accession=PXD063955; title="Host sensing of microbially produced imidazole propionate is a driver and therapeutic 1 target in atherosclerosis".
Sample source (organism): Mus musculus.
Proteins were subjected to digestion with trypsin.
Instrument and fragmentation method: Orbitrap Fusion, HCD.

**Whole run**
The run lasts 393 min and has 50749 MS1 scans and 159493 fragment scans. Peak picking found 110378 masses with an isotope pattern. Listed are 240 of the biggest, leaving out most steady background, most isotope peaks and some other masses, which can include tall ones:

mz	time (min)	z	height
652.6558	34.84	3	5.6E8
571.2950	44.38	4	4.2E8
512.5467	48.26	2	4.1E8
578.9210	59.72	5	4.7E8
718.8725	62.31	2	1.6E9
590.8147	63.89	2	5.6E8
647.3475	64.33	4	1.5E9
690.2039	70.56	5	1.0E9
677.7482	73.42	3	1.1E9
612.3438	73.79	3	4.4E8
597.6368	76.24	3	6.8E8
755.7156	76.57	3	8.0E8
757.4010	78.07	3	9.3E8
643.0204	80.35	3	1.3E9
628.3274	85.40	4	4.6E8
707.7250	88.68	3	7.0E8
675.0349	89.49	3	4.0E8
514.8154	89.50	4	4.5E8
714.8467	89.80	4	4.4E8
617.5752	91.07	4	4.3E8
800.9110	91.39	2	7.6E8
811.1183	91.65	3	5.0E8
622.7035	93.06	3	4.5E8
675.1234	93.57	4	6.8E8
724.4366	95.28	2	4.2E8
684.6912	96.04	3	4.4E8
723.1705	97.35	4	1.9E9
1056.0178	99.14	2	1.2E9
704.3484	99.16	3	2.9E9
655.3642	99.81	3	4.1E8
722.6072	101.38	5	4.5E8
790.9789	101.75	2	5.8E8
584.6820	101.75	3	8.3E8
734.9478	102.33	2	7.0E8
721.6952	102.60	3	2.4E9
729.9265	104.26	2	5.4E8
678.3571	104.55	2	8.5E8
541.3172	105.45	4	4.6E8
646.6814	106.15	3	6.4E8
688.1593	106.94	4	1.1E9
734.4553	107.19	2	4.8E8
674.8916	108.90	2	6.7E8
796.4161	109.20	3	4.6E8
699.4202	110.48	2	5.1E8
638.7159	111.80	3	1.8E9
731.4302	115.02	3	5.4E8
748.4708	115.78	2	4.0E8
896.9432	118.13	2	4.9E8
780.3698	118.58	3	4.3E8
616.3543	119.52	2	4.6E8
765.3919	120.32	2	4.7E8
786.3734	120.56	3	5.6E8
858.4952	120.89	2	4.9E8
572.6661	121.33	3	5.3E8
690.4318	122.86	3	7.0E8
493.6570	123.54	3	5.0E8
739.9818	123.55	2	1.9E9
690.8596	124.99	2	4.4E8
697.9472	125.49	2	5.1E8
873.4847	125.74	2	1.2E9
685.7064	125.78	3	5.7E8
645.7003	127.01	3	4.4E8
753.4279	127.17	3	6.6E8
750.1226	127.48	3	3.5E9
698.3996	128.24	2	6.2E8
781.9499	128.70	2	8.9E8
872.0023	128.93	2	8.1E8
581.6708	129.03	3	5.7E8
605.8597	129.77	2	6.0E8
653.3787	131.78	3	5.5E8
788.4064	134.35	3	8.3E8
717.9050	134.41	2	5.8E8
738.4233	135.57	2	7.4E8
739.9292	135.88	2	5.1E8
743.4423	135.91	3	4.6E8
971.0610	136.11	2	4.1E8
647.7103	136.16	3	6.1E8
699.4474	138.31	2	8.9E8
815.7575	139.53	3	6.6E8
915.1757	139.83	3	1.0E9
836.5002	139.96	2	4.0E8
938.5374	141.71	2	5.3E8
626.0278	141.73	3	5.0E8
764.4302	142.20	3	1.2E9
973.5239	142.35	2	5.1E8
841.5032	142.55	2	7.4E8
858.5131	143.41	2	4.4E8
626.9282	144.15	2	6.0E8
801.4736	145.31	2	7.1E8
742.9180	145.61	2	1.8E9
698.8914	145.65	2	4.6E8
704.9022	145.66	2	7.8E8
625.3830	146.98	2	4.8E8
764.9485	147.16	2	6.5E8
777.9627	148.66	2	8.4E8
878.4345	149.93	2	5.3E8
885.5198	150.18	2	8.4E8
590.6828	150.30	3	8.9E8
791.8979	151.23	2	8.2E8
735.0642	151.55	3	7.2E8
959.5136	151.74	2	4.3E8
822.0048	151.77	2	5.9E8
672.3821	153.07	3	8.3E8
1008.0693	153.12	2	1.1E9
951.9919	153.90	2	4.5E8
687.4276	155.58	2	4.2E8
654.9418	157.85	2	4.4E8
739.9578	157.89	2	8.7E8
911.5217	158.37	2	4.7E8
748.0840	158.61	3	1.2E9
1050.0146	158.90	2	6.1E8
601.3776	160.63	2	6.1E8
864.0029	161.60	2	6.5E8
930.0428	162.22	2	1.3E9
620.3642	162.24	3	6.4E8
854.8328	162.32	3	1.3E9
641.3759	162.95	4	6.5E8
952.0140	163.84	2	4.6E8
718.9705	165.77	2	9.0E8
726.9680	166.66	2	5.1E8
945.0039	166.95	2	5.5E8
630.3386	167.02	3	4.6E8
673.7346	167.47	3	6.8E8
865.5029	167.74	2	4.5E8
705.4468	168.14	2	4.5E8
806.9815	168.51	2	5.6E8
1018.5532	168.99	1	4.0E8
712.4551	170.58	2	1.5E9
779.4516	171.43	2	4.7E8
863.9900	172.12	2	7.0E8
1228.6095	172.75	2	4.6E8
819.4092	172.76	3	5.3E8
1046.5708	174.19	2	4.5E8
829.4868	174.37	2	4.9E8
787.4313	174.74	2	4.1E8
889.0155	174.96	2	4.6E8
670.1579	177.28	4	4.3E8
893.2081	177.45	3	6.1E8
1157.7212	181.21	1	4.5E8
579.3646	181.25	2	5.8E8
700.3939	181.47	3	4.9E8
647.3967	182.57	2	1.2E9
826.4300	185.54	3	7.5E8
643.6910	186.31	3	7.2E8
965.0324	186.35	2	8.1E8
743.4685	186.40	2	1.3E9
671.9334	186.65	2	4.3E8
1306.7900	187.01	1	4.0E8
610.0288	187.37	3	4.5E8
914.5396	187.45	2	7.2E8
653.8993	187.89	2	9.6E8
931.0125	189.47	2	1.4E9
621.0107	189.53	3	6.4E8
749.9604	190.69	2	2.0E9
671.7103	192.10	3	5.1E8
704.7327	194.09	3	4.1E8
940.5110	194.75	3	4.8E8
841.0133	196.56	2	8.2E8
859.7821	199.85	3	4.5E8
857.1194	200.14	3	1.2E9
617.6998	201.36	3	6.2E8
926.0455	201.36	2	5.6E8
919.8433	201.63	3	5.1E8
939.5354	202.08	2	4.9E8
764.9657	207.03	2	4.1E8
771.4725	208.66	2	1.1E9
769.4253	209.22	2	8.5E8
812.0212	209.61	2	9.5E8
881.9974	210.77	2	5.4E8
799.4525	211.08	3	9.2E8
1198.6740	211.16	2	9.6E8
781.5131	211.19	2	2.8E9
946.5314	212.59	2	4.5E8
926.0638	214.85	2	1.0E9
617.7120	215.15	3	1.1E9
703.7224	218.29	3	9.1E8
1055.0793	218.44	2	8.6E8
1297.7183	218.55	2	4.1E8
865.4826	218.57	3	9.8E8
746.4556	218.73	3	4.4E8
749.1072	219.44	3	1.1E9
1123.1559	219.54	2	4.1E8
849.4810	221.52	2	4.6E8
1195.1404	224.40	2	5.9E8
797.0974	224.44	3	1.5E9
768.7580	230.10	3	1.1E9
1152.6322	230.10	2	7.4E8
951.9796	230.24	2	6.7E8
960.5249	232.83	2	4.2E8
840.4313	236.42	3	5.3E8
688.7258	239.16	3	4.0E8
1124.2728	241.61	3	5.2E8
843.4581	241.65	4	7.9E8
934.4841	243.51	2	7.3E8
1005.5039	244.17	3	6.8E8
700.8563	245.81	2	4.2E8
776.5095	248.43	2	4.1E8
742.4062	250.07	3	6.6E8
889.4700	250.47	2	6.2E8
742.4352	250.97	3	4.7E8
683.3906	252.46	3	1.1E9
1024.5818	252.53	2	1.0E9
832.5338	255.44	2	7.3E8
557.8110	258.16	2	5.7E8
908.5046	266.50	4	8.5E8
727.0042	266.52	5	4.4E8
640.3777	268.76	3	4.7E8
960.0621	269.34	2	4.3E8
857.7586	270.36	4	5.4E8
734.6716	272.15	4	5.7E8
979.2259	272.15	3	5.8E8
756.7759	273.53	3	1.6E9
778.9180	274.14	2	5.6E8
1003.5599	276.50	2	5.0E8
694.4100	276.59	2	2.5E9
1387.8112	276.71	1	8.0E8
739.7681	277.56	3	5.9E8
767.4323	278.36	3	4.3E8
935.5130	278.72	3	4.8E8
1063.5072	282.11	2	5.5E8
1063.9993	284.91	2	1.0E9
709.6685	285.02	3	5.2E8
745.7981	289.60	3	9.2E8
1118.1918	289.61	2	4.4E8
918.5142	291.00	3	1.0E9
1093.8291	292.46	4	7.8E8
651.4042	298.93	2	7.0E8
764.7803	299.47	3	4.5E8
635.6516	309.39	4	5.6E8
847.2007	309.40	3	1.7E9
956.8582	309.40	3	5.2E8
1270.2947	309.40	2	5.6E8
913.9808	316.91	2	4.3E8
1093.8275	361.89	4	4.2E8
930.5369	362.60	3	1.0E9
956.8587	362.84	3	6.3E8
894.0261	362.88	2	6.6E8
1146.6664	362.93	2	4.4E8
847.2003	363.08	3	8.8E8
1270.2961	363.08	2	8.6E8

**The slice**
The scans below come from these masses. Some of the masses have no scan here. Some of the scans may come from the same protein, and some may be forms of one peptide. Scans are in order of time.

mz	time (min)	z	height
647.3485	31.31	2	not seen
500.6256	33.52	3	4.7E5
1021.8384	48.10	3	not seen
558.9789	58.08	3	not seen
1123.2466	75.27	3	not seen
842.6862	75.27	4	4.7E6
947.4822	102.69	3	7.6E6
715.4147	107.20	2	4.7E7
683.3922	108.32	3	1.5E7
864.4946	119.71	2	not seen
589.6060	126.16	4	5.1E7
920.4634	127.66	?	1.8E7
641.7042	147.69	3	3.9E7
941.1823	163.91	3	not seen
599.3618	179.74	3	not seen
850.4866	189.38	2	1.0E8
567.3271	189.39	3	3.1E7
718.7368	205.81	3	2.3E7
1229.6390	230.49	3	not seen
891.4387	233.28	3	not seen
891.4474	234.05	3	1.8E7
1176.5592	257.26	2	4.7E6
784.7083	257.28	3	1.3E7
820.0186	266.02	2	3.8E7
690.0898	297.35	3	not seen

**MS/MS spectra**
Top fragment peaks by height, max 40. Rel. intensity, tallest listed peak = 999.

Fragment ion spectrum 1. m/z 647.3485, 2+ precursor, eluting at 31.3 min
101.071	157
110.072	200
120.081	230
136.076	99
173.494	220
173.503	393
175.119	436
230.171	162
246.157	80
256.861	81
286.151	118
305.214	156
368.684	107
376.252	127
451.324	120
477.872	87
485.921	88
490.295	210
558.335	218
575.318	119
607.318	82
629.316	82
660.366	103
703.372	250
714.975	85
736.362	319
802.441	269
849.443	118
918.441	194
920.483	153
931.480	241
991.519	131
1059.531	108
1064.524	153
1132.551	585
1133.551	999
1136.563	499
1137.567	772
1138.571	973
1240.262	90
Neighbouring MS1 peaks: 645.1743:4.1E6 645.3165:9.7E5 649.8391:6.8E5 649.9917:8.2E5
Assignments: 175.119 [y1 +R]; 558.335 [y5]; 918.441 [y8 +C(+57.02)AE]; 376.252 [b1 +(+304.21)-A]; 607.318 [b3 +C(+57.02)A]; 736.362 [b4 +E]; 849.443 [b5 +I]; 920.483 [b6 +A]; 991.519 [b7 +A]; 286.151 [y2-NH3]; 101.071 [imm(Q)]; 305.214 [whole tag]
Leading candidate: (+304.21)-AC(+57.02)AEIAAQR (firm, 99%)

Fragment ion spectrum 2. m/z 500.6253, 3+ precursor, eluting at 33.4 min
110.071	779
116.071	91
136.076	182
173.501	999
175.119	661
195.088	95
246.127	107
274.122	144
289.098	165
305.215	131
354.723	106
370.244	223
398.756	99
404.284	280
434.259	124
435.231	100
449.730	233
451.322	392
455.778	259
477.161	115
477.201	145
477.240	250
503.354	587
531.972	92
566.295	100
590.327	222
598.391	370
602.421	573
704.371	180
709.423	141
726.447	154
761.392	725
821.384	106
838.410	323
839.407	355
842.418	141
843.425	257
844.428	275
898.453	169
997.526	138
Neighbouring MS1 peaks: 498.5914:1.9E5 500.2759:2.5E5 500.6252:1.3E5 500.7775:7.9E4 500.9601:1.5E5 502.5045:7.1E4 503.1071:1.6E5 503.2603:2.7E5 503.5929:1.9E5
Assignments: 175.119 [y1 +R]; 477.240 [y5]; 590.327 [y6 +L]; 704.371 [y7 +N]; 761.392 [y8 +G]; 898.453 [y9 +H]; 449.730 [y9++]; 997.526 [y10 +V]; 404.284 [b1 +(+304.21)-V]; 503.354 [b2 +V]; 602.421 [b3 +V]; 370.244 [b4++ +H]; 398.756 [b5++ +G]; 455.778 [b6++ +N]; 195.088 [int(HG)]; 110.071 [imm(H)]; 305.215 [whole tag]
Leading candidate: (+304.21)-VVVHGNLTGGSR (firm, 99%)

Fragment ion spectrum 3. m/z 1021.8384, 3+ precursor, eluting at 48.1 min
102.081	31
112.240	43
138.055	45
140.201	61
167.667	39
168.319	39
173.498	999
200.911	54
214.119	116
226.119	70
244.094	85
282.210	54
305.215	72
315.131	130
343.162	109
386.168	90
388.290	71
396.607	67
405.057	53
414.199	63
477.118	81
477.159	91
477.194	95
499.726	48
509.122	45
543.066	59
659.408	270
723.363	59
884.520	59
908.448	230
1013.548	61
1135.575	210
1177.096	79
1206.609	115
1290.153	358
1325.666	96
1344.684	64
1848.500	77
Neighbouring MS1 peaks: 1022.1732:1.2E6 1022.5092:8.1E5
Assignments: 908.448 [y9]; 1135.575 [y12 +GGI]; 1206.609 [y13 +A]; 1177.096 [y21++]; 1290.153 [y23++ +PE]; 1325.666 [y24++ +A]; 214.119 [b2 +VN]; 343.162 [b3 +E]; 414.199 [b4 +A]; 315.131 [int(NEA)]; 386.168 [int(NEAA)]; 659.408 [int(PEK(+304.21))]; 884.520 [int(PEK(+304.21)PQ)]; 305.215 [whole tag]
Leading candidate: VNEAAPEK(+304.21)PQEDSGTAGGISSTSASVNR (good, 90%)

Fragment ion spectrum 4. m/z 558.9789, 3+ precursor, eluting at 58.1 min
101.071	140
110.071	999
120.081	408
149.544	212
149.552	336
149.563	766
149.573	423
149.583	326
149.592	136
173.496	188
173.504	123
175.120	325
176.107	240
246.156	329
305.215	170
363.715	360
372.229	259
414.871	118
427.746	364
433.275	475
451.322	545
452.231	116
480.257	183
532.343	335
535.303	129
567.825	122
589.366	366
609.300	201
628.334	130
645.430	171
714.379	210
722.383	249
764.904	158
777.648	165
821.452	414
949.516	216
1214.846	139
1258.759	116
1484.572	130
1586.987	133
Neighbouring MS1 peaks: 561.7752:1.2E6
Assignments: 175.120 [y1 +R]; 246.156 [y2 +A]; 480.257 [y4 +AY]; 609.300 [y5 +E]; 722.383 [y6 +L]; 821.452 [y7 +V]; 949.516 [y8 +Q]; 433.275 [b1 +(+304.21)-Q]; 532.343 [b2 +V]; 589.366 [b3 +G]; 363.715 [b4++ +H]; 427.746 [b5++ +Q]; 101.071 [imm(Q)]; 110.071 [imm(H)]; 305.215 [whole tag]
Leading candidate: (+304.21)-QVGHQVLEAYAR (firm, 99%)

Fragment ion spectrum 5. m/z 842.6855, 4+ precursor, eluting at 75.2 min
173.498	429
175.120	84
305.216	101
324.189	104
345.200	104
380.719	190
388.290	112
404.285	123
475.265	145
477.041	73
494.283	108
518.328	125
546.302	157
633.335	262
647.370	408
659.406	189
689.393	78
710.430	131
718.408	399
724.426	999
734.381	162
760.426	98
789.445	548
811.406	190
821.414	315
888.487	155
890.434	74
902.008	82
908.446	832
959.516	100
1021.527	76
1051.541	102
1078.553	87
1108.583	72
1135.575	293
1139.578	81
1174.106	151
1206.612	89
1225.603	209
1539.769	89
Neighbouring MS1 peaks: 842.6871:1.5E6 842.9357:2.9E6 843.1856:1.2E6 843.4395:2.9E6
Compared with scan 3, this peptide measures about 304.22 Da heavier. Shared peaks include that scan's y9, y12 and y13. Shifted by that mass: that scan's b2 to 518.328, b3 to 647.370, b4 to 718.408.
Assignments: 175.120 [y1 +R]; 475.265 [y4 +SVN]; 546.302 [y5 +A]; 633.335 [y6 +S]; 734.381 [y7 +T]; 821.414 [y8 +S]; 908.446 [y9 +S]; 1021.527 [y10 +I]; 1078.553 [y11 +G]; 1135.575 [y12 +G]; 1206.612 [y13 +A]; 404.285 [b1 +(+304.21)-V]; 518.328 [b2 +N]; 647.370 [b3 +E]; 718.408 [b4 +A]; 789.445 [b5 +A]; 724.426 [b8++ +PEK(+304.21)]; 1174.106 [b18++]; 890.434 [y9-H2O]; 1108.583 [b16-NH3++]; 659.406 [int(PEK(+304.21))]; 305.216 [whole tag]
Leading candidate: (+304.21)-VNEAAPEK(+304.21)PQEDSGTAGGISSTSASVNR (firm, 99%)
Probable co-eluting peptide: (+304.21)-AAGGAGAQVGGSISSGSSASSVTVTR/3 at m/z 842.77, with 689.393 [b6]; 760.426 [b7]; 888.487 [b8]; 1051.541 [y11]; 1225.603 [y13]; 1539.769 [y17]

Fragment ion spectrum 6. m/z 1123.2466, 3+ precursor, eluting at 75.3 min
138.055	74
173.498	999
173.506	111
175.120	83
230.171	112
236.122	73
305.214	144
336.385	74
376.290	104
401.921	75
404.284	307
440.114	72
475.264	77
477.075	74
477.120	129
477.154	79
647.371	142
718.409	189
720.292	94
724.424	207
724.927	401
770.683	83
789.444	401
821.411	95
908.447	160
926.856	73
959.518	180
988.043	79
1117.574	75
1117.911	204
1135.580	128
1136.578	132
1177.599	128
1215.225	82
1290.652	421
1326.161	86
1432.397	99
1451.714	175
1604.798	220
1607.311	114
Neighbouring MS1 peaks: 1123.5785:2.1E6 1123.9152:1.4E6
Same neutral mass as scan 5, at another charge and at about the same time. Recurring here: scan 5's b4, b5, b8++, y1, y4, y8, y9 and y12.
Assignments: 175.120 [y1 +R]; 475.264 [y4 +SVN]; 821.411 [y8]; 908.447 [y9 +S]; 1135.580 [y12 +GGI]; 1451.714 [y16]; 404.284 [b1 +(+304.21)-V]; 647.371 [b3 +NE]; 718.409 [b4 +A]; 789.444 [b5 +A]; 724.424 [b8++ +PEK(+304.21)]; 376.290 [a1]; 1117.574 [parent-NH3+++]; 305.214 [whole tag]; 1117.911 [parent-NH3+++ iso1]; 1136.578 [y12 iso1]
Leading candidate: (+304.21)-VNEAAPEK(+304.21)PQEDSGTAGGISSTSASVNR (good, 90%)

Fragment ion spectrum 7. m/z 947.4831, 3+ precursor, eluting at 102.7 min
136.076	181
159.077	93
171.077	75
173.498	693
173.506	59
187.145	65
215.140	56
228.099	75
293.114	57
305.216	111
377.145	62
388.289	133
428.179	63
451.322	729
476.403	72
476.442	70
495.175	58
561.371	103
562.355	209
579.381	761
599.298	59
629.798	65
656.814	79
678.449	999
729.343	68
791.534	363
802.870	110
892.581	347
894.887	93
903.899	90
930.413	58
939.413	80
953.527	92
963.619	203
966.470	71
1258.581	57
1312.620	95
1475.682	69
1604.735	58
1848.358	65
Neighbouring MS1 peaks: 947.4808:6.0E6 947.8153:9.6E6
Assignments: 451.322 [y1 +K(+304.21)]; 579.381 [y2 +Q]; 678.449 [y3 +V]; 791.534 [y4 +I]; 892.581 [y5 +T]; 963.619 [y6 +A]; 159.077 [b2 +TG]; 953.527 [b7]; 599.298 [b9++ +ED]; 1312.620 [b10 +D]; 656.814 [b10++]; 1475.682 [b11 +Y]; 1604.735 [b12 +E]; 802.870 [b12++]; 903.899 [b14++ +SD]; 939.413 [b15++ +A]; 561.371 [y2-H2O]; 562.355 [y2-NH3]; 228.099 [b3-H2O]; 729.343 [b11-H2O++]; 894.887 [b14-H2O++]; 930.413 [b15-H2O++]; 187.145 [int(TI-CO)]; 215.140 [int(TI)]; 293.114 [int(YE)]; 495.175 [int(DYES)]; 136.076 [imm(Y)]; 305.216 [whole tag]
Leading candidate: TGSTSSK(+304.21)EDDYESDAATIVQK(+304.21) (firm, 99%)

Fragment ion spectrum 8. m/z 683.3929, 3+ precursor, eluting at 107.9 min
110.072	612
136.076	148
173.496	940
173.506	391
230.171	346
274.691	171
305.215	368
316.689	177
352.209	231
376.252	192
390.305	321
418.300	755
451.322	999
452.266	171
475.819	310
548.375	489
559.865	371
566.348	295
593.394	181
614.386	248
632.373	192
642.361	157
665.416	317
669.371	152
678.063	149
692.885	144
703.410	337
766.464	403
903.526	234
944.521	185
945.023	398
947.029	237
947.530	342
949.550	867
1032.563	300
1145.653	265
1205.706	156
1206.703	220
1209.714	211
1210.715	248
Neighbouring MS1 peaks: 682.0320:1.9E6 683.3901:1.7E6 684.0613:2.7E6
Assignments: 451.322 [y1 +K(+304.21)]; 566.348 [y2 +D]; 665.416 [y3 +V]; 766.464 [y4 +T]; 452.266 [y5++ +H]; 376.252 [b1 +(+304.21)-A]; 632.373 [b3 +QQ]; 703.410 [b4 +A]; 903.526 [b6 +LS]; 1032.563 [b7 +E]; 1145.653 [b8 +L]; 110.072 [imm(H)]; 305.215 [whole tag]
Leading candidate: (+304.21)-AQQALSELHTVDK(+304.21) (firm, 99%)

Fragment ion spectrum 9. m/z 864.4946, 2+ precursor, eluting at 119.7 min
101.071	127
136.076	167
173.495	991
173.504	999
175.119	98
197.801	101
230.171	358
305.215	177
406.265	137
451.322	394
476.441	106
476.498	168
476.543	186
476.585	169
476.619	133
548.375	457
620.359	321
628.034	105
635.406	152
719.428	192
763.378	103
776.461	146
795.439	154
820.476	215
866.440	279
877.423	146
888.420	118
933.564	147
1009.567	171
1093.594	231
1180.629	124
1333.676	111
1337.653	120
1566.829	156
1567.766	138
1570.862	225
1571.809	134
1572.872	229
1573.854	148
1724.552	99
Assignments: 451.322 [y1 +K(+304.21)]; 548.375 [y2 +P]; 635.406 [y3 +S]; 795.439 [y4 +C(+57.02)]; 1009.567 [y6 +TI]; 406.265 [b1 +(+304.21)-T]; 620.359 [b3 +VD]; 719.428 [b4 +V]; 820.476 [b5 +T]; 933.564 [b6 +I]; 1093.594 [b7 +C(+57.02)]; 1180.629 [b8 +S]; 305.215 [whole tag]
Leading candidate: (+304.21)-TVDVTIC(+57.02)SPK(+304.21) (firm, 99%)

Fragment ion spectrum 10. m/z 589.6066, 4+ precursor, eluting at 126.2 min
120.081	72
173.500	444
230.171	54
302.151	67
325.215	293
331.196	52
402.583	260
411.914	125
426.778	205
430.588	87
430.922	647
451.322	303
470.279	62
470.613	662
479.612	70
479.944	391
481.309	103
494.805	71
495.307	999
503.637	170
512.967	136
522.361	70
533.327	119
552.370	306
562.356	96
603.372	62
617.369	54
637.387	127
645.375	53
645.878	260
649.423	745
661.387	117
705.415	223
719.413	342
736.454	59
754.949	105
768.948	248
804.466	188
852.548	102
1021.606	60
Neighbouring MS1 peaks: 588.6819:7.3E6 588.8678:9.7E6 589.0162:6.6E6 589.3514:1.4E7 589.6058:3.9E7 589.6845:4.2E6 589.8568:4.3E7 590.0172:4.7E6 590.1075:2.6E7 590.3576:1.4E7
Assignments: 451.322 [y1 +K(+304.21)]; 552.370 [y2 +T]; 649.423 [y3 +P]; 325.215 [y3++]; 852.548 [b2 +(+304.21)-K(+304.21)D]; 426.778 [b2++]; 495.307 [b3++ +H]; 617.369 [b5++ +PF]; 411.914 [b5+++]; 645.878 [b6++ +G]; 430.922 [b6+++]; 719.413 [b7++ +F]; 479.944 [b7+++]; 768.948 [b8++ +V]; 512.967 [b8+++]; 804.466 [b9++ +A]; 302.151 [int(PFG)]; 120.081 [imm(F)]
Leading candidate: (+304.21)-K(+304.21)DHPFGFVAVPTK(+304.21) (firm, 99%)

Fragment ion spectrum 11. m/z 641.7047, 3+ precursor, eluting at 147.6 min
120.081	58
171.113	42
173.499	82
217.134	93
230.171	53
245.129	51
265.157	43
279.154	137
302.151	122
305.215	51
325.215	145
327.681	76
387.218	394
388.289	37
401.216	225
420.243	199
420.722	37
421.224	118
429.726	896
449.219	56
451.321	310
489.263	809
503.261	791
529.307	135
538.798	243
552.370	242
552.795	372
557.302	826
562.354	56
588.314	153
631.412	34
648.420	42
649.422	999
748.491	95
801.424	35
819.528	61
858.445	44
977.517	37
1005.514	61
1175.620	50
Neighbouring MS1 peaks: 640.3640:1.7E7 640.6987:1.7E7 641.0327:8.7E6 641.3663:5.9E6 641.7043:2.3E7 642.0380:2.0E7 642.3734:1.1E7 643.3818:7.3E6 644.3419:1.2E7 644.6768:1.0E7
Against scan 10, this peptide measures about 432.31 Da lighter. The peaks in common include scan 10's y1, y2, y3 and y3++. Shifted by that mass, divided by the ion's charge: that scan's b2 to 420.243 (b1 here), b3++ to 279.154 (b2++ here), b5++ to 401.216 (b4++ here), b6++ to 429.726 (b5++ here), b7++ to 503.261 (b6++ here).
Assignments: 451.321 [y1 +K(+304.21)]; 552.370 [y2 +T]; 649.422 [y3 +P]; 325.215 [y3++]; 748.491 [y4 +V]; 819.528 [y5 +A]; 420.243 [b1 +(+304.21)-D]; 557.302 [b2 +H]; 279.154 [b2++]; 327.681 [b3++ +P]; 801.424 [b4 +F]; 401.216 [b4++]; 858.445 [b5 +G]; 429.726 [b5++]; 1005.514 [b6 +F]; 503.261 [b6++]; 552.795 [b7++ +V]; 1175.620 [b8 +A]; 588.314 [b8++]; 631.412 [y3-H2O]; 420.722 [b5-H2O++]; 529.307 [a2]; 977.517 [a6]; 171.113 [int(VA)]; 217.134 [int(PF-CO)]; 245.129 [int(PF)]; 302.151 [int(PFG)]; 449.219 [int(PFGF)]; 120.081 [imm(F)]; 305.215 [whole tag]
Leading candidate: (+304.21)-DHPFGFVAVPTK(+304.21) (firm, 99%)

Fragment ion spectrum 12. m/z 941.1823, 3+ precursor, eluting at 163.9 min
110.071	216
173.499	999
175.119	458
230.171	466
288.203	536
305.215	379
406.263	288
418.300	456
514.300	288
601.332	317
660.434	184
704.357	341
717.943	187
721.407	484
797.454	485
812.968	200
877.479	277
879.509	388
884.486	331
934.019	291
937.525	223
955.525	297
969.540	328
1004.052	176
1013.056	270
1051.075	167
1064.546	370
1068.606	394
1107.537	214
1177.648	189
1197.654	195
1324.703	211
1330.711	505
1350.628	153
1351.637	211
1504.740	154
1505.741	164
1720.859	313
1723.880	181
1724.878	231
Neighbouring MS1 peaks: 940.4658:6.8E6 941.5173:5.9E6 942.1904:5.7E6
Assignments: 175.119 [y1 +R]; 288.203 [y2 +L]; 514.300 [y4 +PE]; 601.332 [y5 +S]; 797.454 [y7 +PV]; 884.486 [y8 +S]; 955.525 [y9 +A]; 1068.606 [y10 +L]; 1197.654 [y11 +E]; 879.509 [y13++ +QK(+304.21)]; 1051.075 [y16++ +VED]; 406.263 [b1 +(+304.21)-T]; 721.407 [b4 +LSD]; 1064.546 [b7 +VED]; 877.479 [b10++ +QK(+304.21)E]; 934.019 [b11++ +L]; 969.540 [b12++ +A]; 1013.056 [b13++ +S]; 1004.052 [b13-H2O++]; 305.215 [whole tag]
Leading candidate: (+304.21)-TLSDVEDQK(+304.21)ELASPVSPELR (firm, 99%)

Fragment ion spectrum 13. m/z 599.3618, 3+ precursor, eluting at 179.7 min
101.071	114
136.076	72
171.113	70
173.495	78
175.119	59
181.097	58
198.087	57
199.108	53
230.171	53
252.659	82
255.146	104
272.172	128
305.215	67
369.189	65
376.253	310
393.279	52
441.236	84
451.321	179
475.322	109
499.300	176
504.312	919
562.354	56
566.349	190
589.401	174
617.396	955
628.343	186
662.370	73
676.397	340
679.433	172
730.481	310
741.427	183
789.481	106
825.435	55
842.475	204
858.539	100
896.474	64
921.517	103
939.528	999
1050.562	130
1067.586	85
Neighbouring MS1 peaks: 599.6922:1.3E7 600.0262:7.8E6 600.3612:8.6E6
Assignments: 451.321 [y1 +K(+304.21)]; 566.349 [y2 +D]; 679.433 [y3 +L]; 504.312 [y6++ +NTL]; 376.253 [b1 +(+304.21)-A]; 475.322 [b2 +V]; 562.354 [b3 +S]; 676.397 [b4 +N]; 789.481 [b5 +I]; 305.215 [whole tag]
Leading candidate: (+304.21)-AVSNINTLLDK(+304.21) (firm, 99%)

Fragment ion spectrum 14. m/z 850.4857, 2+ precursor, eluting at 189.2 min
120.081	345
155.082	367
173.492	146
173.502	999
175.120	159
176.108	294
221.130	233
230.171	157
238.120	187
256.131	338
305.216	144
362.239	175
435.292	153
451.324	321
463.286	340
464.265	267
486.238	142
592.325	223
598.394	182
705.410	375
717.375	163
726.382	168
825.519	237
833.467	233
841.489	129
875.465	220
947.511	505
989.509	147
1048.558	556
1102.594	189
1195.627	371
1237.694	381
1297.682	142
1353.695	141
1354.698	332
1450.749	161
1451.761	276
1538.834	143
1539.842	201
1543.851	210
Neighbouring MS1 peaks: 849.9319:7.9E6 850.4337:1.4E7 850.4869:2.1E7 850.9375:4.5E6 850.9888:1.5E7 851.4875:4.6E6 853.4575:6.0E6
Assignments: 451.324 [y1 +K(+304.21)]; 598.394 [y2 +F]; 825.519 [y5 +GGL]; 1237.694 [y8 +PWE]; 362.239 [b1 +(+304.21)-G]; 463.286 [b2 +T]; 875.465 [b5 +PWE]; 989.509 [b7 +GG]; 1102.594 [b8 +L]; 435.292 [a2]; 841.489 [parent-H2O++]; 120.081 [imm(F)]; 305.216 [whole tag]
Leading candidate: (+304.21)-GTPWEGGLFK(+304.21) (firm, 99%)

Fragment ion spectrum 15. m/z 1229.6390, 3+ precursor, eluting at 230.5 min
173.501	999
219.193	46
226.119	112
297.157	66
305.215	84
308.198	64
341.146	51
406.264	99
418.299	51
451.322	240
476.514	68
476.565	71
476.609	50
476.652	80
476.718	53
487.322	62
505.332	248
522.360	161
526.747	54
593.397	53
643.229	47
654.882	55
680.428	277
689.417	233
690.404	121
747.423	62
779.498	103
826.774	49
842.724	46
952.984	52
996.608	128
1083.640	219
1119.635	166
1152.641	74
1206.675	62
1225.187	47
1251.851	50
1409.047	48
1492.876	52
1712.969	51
Assignments: 451.322 [y1 +K(+304.21)]; 522.360 [y2 +A]; 593.397 [y3 +A]; 680.428 [y4 +S]; 779.498 [y5 +V]; 1119.635 [y8 +PDQ]; 1206.675 [y9 +S]; 406.264 [b1 +(+304.21)-T]; 505.332 [b2 +V]; 689.417 [b4 +PS]; 996.608 [b7 +PPI]; 1083.640 [b8 +S]; 1492.876 [b12]; 487.322 [b2-H2O]; 226.119 [int(PQ)]; 297.157 [int(PQA)]; 308.198 [int(PPI)]; 341.146 [int(PDQ)]; 305.215 [whole tag]
Leading candidate: (+304.21)-TVPSPPISPQALVEGENDEQSSPDQVSAAK(+304.21) isolated at M+1 (fair, 80%); (+304.21)-TVPSPPISPQALVEGEN(+0.98)DEQSSPDQVSAAK(+304.21) (speculative, 10%)

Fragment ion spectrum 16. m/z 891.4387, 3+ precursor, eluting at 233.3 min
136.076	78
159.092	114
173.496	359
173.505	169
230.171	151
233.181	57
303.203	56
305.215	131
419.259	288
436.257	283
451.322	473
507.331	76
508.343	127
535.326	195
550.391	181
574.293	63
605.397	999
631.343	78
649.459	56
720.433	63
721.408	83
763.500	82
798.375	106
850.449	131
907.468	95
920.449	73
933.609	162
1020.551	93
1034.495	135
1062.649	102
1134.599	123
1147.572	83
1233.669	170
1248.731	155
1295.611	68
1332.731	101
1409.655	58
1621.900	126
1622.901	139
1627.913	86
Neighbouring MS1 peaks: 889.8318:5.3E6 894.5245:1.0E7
Assignments: 451.322 [y1 +K(+304.21)]; 508.343 [y2 +G]; 605.397 [y3 +P]; 303.203 [y3++]; 419.259 [b1 +(+304.21)-N]; 631.343 [b3 +PD]; 920.449 [b6 +GTM]; 1034.495 [b7 +N]; 1147.572 [b8 +L]; 159.092 [imm(W)]; 305.215 [whole tag]
Leading candidate: (+304.21)-NPDGTMNLM(+15.99)NWEC(+57.02)AIPGK(+304.21) (good, 90%)

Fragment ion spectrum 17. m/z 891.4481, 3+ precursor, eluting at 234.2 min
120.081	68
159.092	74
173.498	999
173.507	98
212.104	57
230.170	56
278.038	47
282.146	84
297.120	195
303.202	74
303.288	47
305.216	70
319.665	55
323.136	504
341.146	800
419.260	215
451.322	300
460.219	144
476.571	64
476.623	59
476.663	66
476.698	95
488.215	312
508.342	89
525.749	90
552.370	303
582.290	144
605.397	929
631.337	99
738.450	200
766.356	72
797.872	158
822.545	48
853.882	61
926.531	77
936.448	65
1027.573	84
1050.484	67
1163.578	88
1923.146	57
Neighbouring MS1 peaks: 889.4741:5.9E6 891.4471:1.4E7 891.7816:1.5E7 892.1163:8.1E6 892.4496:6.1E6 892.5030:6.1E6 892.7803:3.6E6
The same precursor as scan 16. A modification may sit on another residue here, which would move the fragments between the two sites. Recurring here: scan 16's b1, b3, y1, y2, y3 and y3++.
Assignments: 451.322 [y1 +K(+304.21)]; 508.342 [y2 +G]; 605.397 [y3 +P]; 303.202 [y3++]; 419.260 [b1 +(+304.21)-N]; 631.337 [b3 +PD]; 936.448 [b6 +GTM(+15.99)]; 1050.484 [b7 +N]; 1163.578 [b8 +L]; 159.092 [imm(W)]; 305.216 [whole tag]
Leading candidate: (+304.21)-NPDGTM(+15.99)NLMNWEC(+57.02)AIPGK(+304.21) (good, 90%)

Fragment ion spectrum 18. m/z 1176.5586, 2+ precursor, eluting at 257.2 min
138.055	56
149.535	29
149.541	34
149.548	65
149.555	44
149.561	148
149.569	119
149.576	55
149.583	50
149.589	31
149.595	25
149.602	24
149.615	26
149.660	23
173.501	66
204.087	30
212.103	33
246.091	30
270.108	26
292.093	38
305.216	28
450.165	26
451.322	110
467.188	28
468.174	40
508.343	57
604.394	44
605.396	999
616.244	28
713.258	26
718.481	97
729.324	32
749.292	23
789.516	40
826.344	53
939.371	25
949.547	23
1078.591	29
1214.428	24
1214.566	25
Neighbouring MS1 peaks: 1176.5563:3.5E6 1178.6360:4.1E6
Compared with scan 16, this peptide measures about 320.19 Da lighter. Shared peaks include that scan's y1, y2 and y3.
Assignments: 451.322 [y1 +K(+304.21)]; 508.343 [y2 +G]; 605.396 [y3 +P]; 718.481 [y4 +I]; 789.516 [y5 +A]; 949.547 [y6 +C(+57.02)]; 1078.591 [y7 +E]; 212.103 [b2 +NP]; 616.244 [b6]; 467.188 [b5-H2O]; 468.174 [b5-NH3]; 713.258 [b7-NH3]; 826.344 [b8-NH3]; 246.091 [int(MN)]; 270.108 [int(PDG)]; 305.216 [whole tag]
Leading candidate: NPDGTMNLMNWEC(+57.02)AIPGK(+304.21) (firm, 99%)

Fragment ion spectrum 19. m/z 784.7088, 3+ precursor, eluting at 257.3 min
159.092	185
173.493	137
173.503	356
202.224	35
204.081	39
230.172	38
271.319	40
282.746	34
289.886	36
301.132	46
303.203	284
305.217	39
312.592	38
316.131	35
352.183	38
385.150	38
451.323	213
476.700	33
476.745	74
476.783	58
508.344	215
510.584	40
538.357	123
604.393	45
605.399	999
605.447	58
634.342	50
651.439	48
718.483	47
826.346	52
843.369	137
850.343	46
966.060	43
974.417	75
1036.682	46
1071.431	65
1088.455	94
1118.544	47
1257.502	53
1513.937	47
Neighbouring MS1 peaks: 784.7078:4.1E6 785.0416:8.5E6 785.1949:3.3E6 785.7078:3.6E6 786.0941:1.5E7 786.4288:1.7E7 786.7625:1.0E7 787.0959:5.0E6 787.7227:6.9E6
The same neutral mass as scan 18, at another charge and at about the same time. Shared peaks include scan 18's y1, y2, y3 and y4.
Assignments: 451.323 [y1 +K(+304.21)]; 508.344 [y2 +G]; 605.399 [y3 +P]; 303.203 [y3++]; 718.483 [y4 +I]; 843.369 [b8]; 974.417 [b9 +M]; 1088.455 [b10 +N]; 826.346 [b8-NH3]; 1071.431 [b10-NH3]; 1257.502 [b11-NH3]; 301.132 [int(NW)]; 316.131 [int(WE)]; 159.092 [imm(W)]; 305.217 [whole tag]
Leading candidate: NPDGTMNLMNWEC(+57.02)AIPGK(+304.21) (good, 90%)

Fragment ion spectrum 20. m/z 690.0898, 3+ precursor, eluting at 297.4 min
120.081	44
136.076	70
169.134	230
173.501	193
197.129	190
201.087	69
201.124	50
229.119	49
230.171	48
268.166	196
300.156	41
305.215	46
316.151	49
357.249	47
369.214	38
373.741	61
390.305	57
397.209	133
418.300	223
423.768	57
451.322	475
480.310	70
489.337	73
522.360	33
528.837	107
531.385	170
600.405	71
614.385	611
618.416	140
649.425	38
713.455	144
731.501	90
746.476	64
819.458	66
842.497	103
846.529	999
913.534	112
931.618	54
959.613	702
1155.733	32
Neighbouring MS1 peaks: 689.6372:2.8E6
Assignments: 451.322 [y1 +K(+304.21)]; 614.385 [y2 +Y]; 713.455 [y3 +V]; 842.497 [y4 +E]; 913.534 [y5 +A]; 418.300 [b1 +(+304.21)-I]; 531.385 [b2 +I]; 618.416 [b3 +S]; 731.501 [b4 +L]; 846.529 [b5 +D]; 959.613 [b6 +L]; 1155.733 [b8 +PV]; 600.405 [b3-H2O]; 390.305 [a1]; 931.618 [a6]; 169.134 [int(PV-CO)]; 197.129 [int(PV)]; 201.087 [int(AE)]; 201.124 [int(IS)]; 229.119 [int(LD)]; 268.166 [int(PVA)]; 300.156 [int(VAE)]; 316.151 [int(SLD)]; 397.209 [int(PVAE)]; 136.076 [imm(Y)]; 305.215 [whole tag]
Leading candidate: (+304.21)-IISLDLPVAEVYK(+304.21) (firm, 99%)

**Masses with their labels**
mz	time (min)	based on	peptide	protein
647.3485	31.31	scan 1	(+304.21)-AC(+57.02)AEIAAQR	Ubr4
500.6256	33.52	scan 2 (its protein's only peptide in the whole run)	(+304.21)-VVVHGNLTGGSR	Nepro (rests on one peptide)
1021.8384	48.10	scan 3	VNEAAPEK(+304.21)PQEDSGTAGGISSTSASVNR	Ubr4
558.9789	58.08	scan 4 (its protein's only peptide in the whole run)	(+304.21)-QVGHQVLEAYAR	Usp38 (rests on one peptide)
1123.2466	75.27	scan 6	(+304.21)-VNEAAPEK(+304.21)PQEDSGTAGGISSTSASVNR	Ubr4
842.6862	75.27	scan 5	(+304.21)-VNEAAPEK(+304.21)PQEDSGTAGGISSTSASVNR	Ubr4
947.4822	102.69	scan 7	TGSTSSK(+304.21)EDDYESDAATIVQK(+304.21)	Ubr4
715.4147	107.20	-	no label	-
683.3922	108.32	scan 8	(+304.21)-AQQALSELHTVDK(+304.21)	Ubr4
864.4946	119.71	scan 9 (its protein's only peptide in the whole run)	(+304.21)-TVDVTIC(+57.02)SPK(+304.21)	Pcdh19 (rests on one peptide)
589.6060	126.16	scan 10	(+304.21)-K(+304.21)DHPFGFVAVPTK(+304.21)	Ube2i
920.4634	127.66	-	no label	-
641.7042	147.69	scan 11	(+304.21)-DHPFGFVAVPTK(+304.21)	Ube2i
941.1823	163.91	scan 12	(+304.21)-TLSDVEDQK(+304.21)ELASPVSPELR	Ubr4
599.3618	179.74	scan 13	(+304.21)-AVSNINTLLDK(+304.21)	Ubr4
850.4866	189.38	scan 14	(+304.21)-GTPWEGGLFK(+304.21)	Ube2i
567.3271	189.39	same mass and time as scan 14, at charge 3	(+304.21)-GTPWEGGLFK(+304.21)	Ube2i
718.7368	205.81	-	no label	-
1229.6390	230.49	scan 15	(+304.21)-TVPSPPISPQALVEGENDEQSSPDQVSAAK(+304.21) isolated at M+1 (uncertain)	Ubr4
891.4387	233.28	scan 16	(+304.21)-NPDGTMNLM(+15.99)NWEC(+57.02)AIPGK(+304.21)	Ube2i
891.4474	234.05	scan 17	(+304.21)-NPDGTM(+15.99)NLMNWEC(+57.02)AIPGK(+304.21)	Ube2i
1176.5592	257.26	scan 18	NPDGTMNLMNWEC(+57.02)AIPGK(+304.21)	Ube2i
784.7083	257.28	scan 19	NPDGTMNLMNWEC(+57.02)AIPGK(+304.21)	Ube2i
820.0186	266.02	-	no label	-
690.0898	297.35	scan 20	(+304.21)-IISLDLPVAEVYK(+304.21)	Ubr4

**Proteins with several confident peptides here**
- Scans 1, 3, 5, 6, 7, 8, 12, 13, 15 and 20: 8 peptides of E3 ubiquitin-protein ligase UBR4 (Ubr4, A2AN08). These scans cover residues 166-185, 205-234, 360-380, 1836-1848, 3275-3283, 3732-3742, 3764-3791 and 4411-4423 of its 5180 residues.
- Scans 10, 11, 14, 16, 17, 18 and 19: 4 peptides of SUMO-conjugating enzyme UBC9 (Ube2i, P63280). These scans cover residues 18-48 and 50-59 of its 158 residues.